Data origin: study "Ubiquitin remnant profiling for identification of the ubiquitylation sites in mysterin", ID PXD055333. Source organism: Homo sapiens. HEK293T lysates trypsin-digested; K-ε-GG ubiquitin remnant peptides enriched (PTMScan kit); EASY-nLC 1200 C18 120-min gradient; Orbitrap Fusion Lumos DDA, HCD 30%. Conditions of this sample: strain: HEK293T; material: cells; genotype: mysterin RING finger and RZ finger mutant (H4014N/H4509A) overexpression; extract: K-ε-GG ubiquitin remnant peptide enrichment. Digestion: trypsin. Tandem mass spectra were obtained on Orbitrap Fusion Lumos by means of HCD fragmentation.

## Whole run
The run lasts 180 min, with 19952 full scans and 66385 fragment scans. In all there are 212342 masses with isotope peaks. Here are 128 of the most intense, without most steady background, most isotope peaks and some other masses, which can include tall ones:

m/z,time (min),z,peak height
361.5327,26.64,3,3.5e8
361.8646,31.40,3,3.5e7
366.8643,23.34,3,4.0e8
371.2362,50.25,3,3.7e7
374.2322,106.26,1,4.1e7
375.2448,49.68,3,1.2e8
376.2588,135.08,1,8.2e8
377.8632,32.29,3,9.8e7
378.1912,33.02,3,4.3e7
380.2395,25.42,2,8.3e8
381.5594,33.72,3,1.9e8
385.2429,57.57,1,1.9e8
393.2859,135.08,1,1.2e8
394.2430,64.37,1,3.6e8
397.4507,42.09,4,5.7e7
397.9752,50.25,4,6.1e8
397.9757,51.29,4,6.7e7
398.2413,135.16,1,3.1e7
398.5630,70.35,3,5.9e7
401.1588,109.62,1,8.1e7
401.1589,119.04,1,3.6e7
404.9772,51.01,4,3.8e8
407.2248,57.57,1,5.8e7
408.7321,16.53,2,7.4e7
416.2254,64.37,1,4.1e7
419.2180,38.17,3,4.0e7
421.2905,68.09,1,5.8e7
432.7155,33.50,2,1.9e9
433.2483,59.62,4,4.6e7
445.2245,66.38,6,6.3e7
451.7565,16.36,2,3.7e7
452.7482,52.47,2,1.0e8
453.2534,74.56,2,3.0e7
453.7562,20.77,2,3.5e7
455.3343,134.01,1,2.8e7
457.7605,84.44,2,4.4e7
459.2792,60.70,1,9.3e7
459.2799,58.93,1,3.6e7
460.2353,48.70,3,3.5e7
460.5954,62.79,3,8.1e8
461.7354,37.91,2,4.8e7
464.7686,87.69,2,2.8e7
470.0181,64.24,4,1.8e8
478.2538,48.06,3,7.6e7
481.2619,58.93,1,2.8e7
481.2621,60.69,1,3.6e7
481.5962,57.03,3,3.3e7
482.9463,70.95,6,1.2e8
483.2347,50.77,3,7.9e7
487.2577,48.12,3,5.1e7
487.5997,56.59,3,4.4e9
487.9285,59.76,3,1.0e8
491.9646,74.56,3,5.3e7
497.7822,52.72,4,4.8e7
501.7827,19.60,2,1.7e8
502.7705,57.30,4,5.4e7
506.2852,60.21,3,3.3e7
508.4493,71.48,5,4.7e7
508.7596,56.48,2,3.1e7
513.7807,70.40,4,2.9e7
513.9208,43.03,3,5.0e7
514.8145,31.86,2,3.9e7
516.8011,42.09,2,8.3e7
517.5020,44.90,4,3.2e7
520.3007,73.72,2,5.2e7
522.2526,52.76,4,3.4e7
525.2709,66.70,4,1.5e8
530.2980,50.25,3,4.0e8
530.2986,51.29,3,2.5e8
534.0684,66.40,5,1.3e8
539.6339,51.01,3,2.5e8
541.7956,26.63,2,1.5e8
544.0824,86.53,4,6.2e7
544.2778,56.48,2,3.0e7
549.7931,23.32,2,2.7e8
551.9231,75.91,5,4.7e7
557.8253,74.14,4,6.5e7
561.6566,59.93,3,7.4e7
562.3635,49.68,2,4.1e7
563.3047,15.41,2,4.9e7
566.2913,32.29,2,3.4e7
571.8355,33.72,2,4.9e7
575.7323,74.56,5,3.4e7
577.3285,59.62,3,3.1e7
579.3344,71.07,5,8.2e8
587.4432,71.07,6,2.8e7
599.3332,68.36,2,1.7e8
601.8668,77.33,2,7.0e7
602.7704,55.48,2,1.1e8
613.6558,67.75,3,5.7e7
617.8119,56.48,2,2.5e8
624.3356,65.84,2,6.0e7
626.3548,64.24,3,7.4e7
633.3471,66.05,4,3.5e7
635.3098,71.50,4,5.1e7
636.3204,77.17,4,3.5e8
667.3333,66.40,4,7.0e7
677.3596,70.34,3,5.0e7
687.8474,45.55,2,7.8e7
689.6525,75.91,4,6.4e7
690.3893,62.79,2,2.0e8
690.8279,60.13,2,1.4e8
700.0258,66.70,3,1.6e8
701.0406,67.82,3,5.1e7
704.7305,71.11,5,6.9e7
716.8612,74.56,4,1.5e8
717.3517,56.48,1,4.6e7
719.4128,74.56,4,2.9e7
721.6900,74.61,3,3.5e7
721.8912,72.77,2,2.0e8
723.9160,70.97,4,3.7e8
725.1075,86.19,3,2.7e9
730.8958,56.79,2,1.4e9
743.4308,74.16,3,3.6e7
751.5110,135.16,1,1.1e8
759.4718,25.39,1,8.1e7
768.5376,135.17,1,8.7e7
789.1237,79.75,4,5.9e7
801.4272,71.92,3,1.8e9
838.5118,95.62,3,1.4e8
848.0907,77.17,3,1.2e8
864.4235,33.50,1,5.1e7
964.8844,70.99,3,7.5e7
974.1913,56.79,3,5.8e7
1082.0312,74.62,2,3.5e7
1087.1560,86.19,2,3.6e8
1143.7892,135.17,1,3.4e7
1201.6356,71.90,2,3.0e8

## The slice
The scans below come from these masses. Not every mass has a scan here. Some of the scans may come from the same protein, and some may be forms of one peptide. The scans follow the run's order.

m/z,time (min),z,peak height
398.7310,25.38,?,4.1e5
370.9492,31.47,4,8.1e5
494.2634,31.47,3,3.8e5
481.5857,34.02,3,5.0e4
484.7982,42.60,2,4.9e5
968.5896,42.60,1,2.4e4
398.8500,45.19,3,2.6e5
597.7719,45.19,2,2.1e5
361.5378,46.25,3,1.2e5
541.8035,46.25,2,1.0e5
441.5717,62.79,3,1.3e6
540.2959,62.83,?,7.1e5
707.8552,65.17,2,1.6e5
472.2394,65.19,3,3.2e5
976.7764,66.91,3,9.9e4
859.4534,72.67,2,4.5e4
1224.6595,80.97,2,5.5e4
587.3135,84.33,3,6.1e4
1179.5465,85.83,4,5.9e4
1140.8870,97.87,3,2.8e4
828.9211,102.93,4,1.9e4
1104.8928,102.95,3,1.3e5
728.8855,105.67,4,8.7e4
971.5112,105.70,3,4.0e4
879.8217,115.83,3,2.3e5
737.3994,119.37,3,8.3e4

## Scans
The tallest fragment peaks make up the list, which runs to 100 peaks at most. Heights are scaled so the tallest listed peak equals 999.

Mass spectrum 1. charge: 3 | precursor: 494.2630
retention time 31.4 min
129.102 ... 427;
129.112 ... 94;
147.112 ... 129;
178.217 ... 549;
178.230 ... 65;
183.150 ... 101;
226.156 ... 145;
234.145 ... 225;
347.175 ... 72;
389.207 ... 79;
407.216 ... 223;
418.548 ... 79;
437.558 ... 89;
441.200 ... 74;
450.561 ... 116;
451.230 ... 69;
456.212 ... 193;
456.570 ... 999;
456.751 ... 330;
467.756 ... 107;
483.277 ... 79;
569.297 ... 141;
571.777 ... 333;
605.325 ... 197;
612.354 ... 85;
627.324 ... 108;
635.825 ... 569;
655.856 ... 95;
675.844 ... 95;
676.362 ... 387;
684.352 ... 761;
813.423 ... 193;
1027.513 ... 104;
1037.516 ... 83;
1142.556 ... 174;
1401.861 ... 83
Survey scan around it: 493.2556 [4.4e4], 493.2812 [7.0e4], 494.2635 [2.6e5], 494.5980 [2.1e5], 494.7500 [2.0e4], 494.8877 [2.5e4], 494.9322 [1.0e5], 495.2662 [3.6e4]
Suggested sequence: LPKDDVHAK(gg)ESK (prob. 0.99)
Protein: DNA-dependent protein kinase catalytic subunit (PRKDC, P78527)
Interpreted peaks:
456.570	y11^3+
684.352	y11^2+
635.825	y10^2+
129.102	y1-H2O
676.362	y5
571.777	y9^2+
456.751	y7^2+
234.145	y2
407.216	y6^2+
605.325	y4
813.423	y6
456.212	PKDD internal
1142.556	y9
226.156	PK internal
569.297	b5
147.112	y1
1027.513	y8
183.150	a2
675.844	y11-NH3^2+

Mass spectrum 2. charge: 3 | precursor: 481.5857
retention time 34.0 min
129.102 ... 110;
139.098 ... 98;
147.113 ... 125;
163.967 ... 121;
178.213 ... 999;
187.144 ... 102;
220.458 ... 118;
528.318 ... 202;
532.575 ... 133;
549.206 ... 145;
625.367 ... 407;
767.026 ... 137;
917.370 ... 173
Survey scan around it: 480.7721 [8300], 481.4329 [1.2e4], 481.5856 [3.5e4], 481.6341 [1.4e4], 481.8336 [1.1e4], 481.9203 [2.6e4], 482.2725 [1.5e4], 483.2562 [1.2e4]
Suggested sequence: MNKDSK(gg)PPGNLK (prob. 0.60) or MNK(gg)DSKPPGNLK (prob. 0.30)
Positional isomers that this scan does not fully resolve.
Protein: DNA-dependent protein kinase catalytic subunit (PRKDC, P78527)
Interpreted peaks for the first candidate:
625.367	y6
528.318	y5
147.113	y1
129.102	y1-H2O

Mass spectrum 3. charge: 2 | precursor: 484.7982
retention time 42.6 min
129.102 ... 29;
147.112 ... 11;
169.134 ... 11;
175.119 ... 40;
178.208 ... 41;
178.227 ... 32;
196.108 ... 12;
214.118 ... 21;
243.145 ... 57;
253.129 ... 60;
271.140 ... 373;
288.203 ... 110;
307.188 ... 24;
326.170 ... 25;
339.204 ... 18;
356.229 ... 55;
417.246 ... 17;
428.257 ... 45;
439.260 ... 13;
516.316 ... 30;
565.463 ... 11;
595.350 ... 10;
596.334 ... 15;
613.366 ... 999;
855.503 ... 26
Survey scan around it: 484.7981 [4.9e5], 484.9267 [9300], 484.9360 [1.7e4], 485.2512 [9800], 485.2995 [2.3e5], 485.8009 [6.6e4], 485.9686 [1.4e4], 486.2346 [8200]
Suggested sequence: LK(gg)PVELR (prob. 0.99)
Protein: DNA-dependent protein kinase catalytic subunit (PRKDC, P78527) (or a close relative)
Interpreted peaks:
613.366	y5
288.203	y2
356.229	b2
428.257	y6^2+
175.119	y1
516.316	y4
855.503	y6
326.170	PVE internal
307.188	y5^2+
339.204	b2-NH3
417.246	y3
595.350	y5-H2O

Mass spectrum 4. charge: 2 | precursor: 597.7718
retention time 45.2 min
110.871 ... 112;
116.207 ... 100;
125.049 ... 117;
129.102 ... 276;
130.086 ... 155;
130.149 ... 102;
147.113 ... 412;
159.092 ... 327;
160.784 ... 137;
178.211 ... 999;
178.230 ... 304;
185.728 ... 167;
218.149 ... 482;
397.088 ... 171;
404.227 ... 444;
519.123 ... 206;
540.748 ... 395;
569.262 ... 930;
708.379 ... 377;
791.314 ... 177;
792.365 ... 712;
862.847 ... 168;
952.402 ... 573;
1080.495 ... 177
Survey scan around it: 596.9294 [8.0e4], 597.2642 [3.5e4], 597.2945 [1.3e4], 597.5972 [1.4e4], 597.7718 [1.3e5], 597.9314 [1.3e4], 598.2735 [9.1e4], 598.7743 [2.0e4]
Suggested sequence: K(gg)C(cam)DSWWAK (prob. 0.99)
Protein: DNA-dependent protein kinase catalytic subunit (PRKDC, P78527)
Interpreted peaks:
792.365	y6
952.402	y7
218.149	y2
404.227	y3
147.113	y1
159.092	W immonium
129.102	y1-H2O
791.314	b5
130.086	y1-NH3

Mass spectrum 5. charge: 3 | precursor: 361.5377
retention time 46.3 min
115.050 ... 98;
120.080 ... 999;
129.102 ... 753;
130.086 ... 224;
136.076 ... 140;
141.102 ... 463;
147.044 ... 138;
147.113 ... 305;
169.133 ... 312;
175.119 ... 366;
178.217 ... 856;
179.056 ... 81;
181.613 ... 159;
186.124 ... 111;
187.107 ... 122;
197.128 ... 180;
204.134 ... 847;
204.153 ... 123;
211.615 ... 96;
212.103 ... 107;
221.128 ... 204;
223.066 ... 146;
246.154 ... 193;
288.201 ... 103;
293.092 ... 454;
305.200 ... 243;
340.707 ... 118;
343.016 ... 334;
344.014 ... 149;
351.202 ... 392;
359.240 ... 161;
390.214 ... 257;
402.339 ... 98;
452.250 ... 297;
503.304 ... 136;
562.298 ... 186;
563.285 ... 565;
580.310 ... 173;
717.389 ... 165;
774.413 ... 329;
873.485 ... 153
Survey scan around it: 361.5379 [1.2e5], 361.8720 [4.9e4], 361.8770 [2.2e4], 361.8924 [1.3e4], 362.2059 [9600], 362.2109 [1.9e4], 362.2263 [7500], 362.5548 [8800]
Suggested sequence: K(gg)FIQTFGK (prob. 0.99)
Protein: DNA-dependent protein kinase catalytic subunit (PRKDC, P78527)
Interpreted peaks:
120.080	F immonium
204.134	y2
129.102	y1-H2O
563.285	y5-NH3
351.202	y3
147.113	y1
452.250	y4
390.214	b2
130.086	y1-NH3
562.298	y5-H2O
580.310	y5
187.107	y2-NH3
186.124	y2-H2O

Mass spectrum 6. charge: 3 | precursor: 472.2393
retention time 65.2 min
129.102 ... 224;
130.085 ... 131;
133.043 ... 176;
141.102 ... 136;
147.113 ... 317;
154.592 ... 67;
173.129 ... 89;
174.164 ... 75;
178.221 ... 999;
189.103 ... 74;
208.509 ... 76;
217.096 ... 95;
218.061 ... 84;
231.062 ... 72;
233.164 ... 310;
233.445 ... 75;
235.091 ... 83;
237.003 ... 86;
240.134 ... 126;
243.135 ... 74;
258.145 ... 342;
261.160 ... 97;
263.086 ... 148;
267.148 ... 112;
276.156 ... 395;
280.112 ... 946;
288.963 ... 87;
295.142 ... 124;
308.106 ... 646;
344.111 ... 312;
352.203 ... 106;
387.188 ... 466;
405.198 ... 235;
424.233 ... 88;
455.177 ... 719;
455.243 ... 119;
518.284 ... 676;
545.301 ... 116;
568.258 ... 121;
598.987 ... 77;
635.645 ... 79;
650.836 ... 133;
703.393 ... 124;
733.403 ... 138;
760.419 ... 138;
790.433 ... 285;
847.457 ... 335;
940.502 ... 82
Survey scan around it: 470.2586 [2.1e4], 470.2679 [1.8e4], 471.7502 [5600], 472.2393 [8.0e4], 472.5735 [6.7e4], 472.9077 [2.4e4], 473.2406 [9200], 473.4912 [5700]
Suggested sequence: C(cam)FFLSK(gg)IEEK (prob. 0.99)
Protein: DNA-dependent protein kinase catalytic subunit (PRKDC, P78527)
Interpreted peaks:
280.112	a2
455.177	b3
518.284	y4
308.106	b2
387.188	y3-H2O
276.156	y2
258.145	y2-H2O
847.457	y6
147.113	y1
233.164	FL-CO internal
405.198	y3
129.102	y1-H2O
133.043	a1
760.419	y5
130.085	y1-NH3
295.142	FF internal
568.258	b4
545.301	y8-H2O^2+
267.148	FF-CO internal
261.160	FL internal
424.233	y6^2+
243.135	IE internal

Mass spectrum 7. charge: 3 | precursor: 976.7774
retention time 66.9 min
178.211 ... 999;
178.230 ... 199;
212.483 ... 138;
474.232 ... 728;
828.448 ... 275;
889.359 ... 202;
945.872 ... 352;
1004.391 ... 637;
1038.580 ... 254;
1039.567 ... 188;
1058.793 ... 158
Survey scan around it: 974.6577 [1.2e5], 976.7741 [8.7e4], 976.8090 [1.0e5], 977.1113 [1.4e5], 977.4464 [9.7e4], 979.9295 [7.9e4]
Suggested sequence: IEEK(gg)LTPLPEDNSMNVDQDGDPSDR (prob. 0.60)
Protein: DNA-dependent protein kinase catalytic subunit (PRKDC, P78527), if the peptide is right
Interpreted peaks:
474.232	y4
1004.391	y9
945.872	y17^2+
828.448	b6
1038.580	b8
889.359	y8

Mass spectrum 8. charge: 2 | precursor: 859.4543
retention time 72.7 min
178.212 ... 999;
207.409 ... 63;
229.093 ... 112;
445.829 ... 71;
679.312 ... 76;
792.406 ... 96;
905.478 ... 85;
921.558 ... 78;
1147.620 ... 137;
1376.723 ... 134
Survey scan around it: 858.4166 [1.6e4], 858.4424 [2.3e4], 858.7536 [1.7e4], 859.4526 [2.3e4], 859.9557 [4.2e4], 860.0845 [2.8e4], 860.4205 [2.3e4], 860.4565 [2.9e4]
Suggested sequence: NNITQK(gg)LLQDFNR (prob. 0.99)
Protein: DNA-dependent protein kinase catalytic subunit (PRKDC, P78527)
Interpreted peaks:
1147.620	y8
1376.723	y10
229.093	b2
792.406	y6
905.478	y7
679.312	y5

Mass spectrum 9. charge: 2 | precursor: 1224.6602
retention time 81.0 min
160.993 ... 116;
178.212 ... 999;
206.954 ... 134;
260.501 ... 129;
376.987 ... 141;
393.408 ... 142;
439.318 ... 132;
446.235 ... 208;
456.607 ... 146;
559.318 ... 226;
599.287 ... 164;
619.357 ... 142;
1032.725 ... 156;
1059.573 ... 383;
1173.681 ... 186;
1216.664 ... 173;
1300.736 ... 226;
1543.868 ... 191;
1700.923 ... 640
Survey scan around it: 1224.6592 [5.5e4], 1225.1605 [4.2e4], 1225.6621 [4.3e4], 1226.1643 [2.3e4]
Suggested sequence: GIFTSEIGTK(gg)QITQSALLAEAR (prob. 0.60)
Protein: DNA-dependent protein kinase catalytic subunit (PRKDC, P78527), if the peptide is right
Interpreted peaks:
1700.923	y15
1059.573	y10
559.318	y5
446.235	y4

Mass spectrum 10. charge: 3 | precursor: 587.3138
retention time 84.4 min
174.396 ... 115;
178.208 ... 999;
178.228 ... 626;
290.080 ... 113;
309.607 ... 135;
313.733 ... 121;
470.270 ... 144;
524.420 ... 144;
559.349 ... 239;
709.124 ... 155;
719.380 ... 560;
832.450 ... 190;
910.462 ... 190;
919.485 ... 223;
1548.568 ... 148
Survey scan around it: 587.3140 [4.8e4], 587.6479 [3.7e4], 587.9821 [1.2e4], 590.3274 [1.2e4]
Suggested sequence: K(gg)NILEESLC(cam)ELVAK (prob. 0.90)
Protein: DNA-dependent protein kinase catalytic subunit (PRKDC, P78527)
Interpreted peaks:
719.380	y6
559.349	y5
919.485	y8
832.450	y7
910.462	b7-H2O
470.270	b3

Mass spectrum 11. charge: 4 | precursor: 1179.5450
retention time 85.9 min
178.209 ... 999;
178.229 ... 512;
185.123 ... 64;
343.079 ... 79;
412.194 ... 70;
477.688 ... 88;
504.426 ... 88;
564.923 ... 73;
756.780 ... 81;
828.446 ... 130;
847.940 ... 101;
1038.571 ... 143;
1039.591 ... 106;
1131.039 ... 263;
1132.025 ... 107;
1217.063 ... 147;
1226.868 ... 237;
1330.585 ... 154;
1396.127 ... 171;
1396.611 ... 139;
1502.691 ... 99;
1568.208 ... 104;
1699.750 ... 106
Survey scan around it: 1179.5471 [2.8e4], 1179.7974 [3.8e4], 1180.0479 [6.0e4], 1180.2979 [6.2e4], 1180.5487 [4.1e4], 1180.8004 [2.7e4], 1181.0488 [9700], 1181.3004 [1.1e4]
Suggested sequence: IEEK(gg)LTPLPEDNSMNVDQDGDPSDRMEVQEQEEDISSLIR (prob. 0.60)
Protein: DNA-dependent protein kinase catalytic subunit (PRKDC, P78527), if the peptide is right
Interpreted peaks:
1131.039	y19^2+
1396.127	y24^2+
1217.063	y21^2+
1038.571	b8
828.446	b6
1568.208	y27^2+
1502.691	y26^2+

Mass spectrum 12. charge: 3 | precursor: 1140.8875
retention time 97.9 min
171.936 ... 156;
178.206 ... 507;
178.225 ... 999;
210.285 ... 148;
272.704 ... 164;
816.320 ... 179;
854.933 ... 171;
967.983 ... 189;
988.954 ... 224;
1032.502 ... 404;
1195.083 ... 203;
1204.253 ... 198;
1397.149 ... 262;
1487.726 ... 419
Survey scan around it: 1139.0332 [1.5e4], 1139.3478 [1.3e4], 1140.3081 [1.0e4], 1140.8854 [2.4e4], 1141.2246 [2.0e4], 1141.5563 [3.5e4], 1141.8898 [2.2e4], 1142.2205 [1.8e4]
Suggested sequence: LLNTWTNRYPDAK(gg)MDPMNIWDDIITNR (prob. 0.60)
Protein: DNA-dependent protein kinase catalytic subunit (PRKDC, P78527), if the peptide is right
Interpreted peaks:
1487.726	y12
1032.502	y8
1397.149	y22^2+
1195.083	b19^2+

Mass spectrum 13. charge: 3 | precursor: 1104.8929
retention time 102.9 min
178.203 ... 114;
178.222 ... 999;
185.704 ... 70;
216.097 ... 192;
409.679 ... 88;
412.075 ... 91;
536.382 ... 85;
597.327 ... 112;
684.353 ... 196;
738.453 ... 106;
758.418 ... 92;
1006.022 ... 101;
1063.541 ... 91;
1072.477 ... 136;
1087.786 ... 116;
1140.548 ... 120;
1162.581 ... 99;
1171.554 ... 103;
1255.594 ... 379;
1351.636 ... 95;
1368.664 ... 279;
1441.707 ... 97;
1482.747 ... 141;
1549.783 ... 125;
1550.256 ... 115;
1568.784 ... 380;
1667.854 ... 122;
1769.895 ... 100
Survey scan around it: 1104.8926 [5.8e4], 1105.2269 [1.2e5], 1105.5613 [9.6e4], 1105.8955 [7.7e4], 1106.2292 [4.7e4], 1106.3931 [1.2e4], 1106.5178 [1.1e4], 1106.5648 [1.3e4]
Suggested sequence: SQGC(cam)SEQVLTVLK(gg)TVSLLDENNVSSYLSK (prob. 0.90)
Protein: DNA-dependent protein kinase catalytic subunit (PRKDC, P78527)
Interpreted peaks:
1568.784	y14
1255.594	y11
1368.664	y12
684.353	y6
216.097	b2
1072.477	b10-H2O
1667.854	y15
1140.548	y10
597.327	y5
1171.554	b11-H2O
1006.022	y17^2+
1351.636	y12-NH3

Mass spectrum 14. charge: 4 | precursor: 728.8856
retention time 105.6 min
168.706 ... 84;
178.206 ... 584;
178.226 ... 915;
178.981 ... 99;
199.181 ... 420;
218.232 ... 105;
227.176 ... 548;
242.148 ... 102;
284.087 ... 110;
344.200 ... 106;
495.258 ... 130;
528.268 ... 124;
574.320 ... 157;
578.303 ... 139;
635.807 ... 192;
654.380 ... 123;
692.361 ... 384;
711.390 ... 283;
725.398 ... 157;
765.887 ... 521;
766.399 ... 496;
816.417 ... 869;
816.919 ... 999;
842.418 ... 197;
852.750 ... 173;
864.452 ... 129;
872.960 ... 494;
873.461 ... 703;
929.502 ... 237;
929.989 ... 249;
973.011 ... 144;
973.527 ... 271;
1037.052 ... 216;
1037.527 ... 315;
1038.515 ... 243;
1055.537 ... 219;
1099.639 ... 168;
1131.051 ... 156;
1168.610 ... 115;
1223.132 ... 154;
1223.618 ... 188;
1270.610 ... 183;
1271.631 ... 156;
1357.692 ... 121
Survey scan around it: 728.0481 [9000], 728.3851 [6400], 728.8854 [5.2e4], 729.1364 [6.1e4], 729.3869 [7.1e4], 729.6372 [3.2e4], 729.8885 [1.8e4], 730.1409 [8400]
Suggested sequence: LLLQGEADQSLLTFIDK(gg)AMHGELQK (prob. 0.99)
Protein: DNA-dependent protein kinase catalytic subunit (PRKDC, P78527)
Interpreted peaks:
816.919	y13^2+ isotope
816.417	y13^2+
873.461	y14^2+ isotope
227.176	b2
765.887	y12^2+
872.960	y14^2+
199.181	a2
692.361	y11^2+
1037.527	b10-H2O
711.390	y6
1038.515	b10-NH3
929.502	y15^2+
1055.537	b10
1037.052	y17^2+
842.418	y7
635.807	y10^2+
1270.610	y10
574.320	y5
1223.132	y21^2+
973.011	y16^2+
578.303	y9^2+
864.452	y14-NH3^2+
654.380	b6
1168.610	b11
242.148	LQ internal

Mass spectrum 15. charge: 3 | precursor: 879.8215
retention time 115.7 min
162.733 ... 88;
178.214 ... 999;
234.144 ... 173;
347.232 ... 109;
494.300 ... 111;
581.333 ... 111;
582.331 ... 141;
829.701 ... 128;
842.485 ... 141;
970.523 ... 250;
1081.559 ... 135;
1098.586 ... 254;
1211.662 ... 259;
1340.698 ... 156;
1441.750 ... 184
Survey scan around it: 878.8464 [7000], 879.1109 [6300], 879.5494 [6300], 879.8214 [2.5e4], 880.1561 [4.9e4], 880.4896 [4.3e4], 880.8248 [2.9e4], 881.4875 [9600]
Suggested sequence: LTK(gg)LQSVQALTEIQEFISFISK (prob. 0.90)
Protein: DNA-dependent protein kinase catalytic subunit (PRKDC, P78527)
Interpreted peaks:
1211.662	y10
1098.586	y9
970.523	y8
1441.750	y12
234.144	y2
1340.698	y11
1081.559	y9-NH3
494.300	y4
581.333	y5
347.232	y3

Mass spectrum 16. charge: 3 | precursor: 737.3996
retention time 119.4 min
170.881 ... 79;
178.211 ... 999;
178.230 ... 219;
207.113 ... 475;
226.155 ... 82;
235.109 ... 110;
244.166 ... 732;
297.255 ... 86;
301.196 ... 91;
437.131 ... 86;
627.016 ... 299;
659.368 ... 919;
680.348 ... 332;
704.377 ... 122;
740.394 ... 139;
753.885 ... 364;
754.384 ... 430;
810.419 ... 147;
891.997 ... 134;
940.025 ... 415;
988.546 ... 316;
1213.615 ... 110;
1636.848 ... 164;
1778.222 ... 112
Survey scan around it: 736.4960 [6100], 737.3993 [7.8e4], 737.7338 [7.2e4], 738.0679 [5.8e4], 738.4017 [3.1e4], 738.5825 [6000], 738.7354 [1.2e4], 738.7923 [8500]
Suggested sequence: SFPPLADRFMNAVFFLLPK (prob. 0.60)
Protein: DNA-dependent protein kinase catalytic subunit (PRKDC, P78527), if the peptide is right
Interpreted peaks:
659.368	y17^3+
244.166	y2
207.113	a2
940.025	y16^2+
988.546	y17^2+
627.016	y16^3+
235.109	b2
226.155	y2-H2O

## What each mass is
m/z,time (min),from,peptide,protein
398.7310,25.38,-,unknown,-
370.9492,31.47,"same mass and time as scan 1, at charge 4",LPKDDVHAK(gg)ESK,PRKDC
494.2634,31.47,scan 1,LPKDDVHAK(gg)ESK,PRKDC
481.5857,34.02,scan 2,MNKDSK(gg)PPGNLK (site uncertain),PRKDC
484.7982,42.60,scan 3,LK(gg)PVELR,PRKDC (or a close relative)
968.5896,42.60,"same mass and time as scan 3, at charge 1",LK(gg)PVELR,PRKDC (or a close relative)
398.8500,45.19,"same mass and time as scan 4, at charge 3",K(gg)C(cam)DSWWAK,PRKDC
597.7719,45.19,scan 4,K(gg)C(cam)DSWWAK,PRKDC
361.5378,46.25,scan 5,K(gg)FIQTFGK,PRKDC
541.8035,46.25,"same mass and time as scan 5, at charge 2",K(gg)FIQTFGK,PRKDC
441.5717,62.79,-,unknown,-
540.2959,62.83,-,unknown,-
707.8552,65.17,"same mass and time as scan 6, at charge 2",C(cam)FFLSK(gg)IEEK,PRKDC
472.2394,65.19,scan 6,C(cam)FFLSK(gg)IEEK,PRKDC
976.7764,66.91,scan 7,IEEK(gg)LTPLPEDNSMNVDQDGDPSDR (uncertain),"PRKDC, if the peptide is right"
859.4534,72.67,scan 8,NNITQK(gg)LLQDFNR,PRKDC
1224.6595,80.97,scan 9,GIFTSEIGTK(gg)QITQSALLAEAR (uncertain),"PRKDC, if the peptide is right"
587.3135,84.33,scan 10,K(gg)NILEESLC(cam)ELVAK,PRKDC
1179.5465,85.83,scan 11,IEEK(gg)LTPLPEDNSMNVDQDGDPSDRMEVQEQEEDISSLIR (uncertain),"PRKDC, if the peptide is right"
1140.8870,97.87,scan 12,LLNTWTNRYPDAK(gg)MDPMNIWDDIITNR (uncertain),"PRKDC, if the peptide is right"
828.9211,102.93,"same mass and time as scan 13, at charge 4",SQGC(cam)SEQVLTVLK(gg)TVSLLDENNVSSYLSK,PRKDC
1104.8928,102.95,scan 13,SQGC(cam)SEQVLTVLK(gg)TVSLLDENNVSSYLSK,PRKDC
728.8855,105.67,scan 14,LLLQGEADQSLLTFIDK(gg)AMHGELQK,PRKDC
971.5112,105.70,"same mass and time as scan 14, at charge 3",LLLQGEADQSLLTFIDK(gg)AMHGELQK,PRKDC
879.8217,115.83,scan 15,LTK(gg)LQSVQALTEIQEFISFISK,PRKDC
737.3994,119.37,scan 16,SFPPLADRFMNAVFFLLPK (uncertain),"PRKDC, if the peptide is right"

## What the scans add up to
- Scans 1, 2, 3, 4, 5, 6, 8, 10, 13, 14 and 15: 11 peptides of DNA-dependent protein kinase catalytic subunit (PRKDC, P78527). These scans cover residues 1628-1635, 1884-1895, 2334-2347, 2446-2452, 2830-2842, 3051-3075, 3126-3147, 3187-3196, 3290-3318, 3631-3638 and 3670-3681 of its 4128 residues. 1 of the peptides could also come from a close relative. Scans 7, 9, 11, 12 and 16 may belong here too.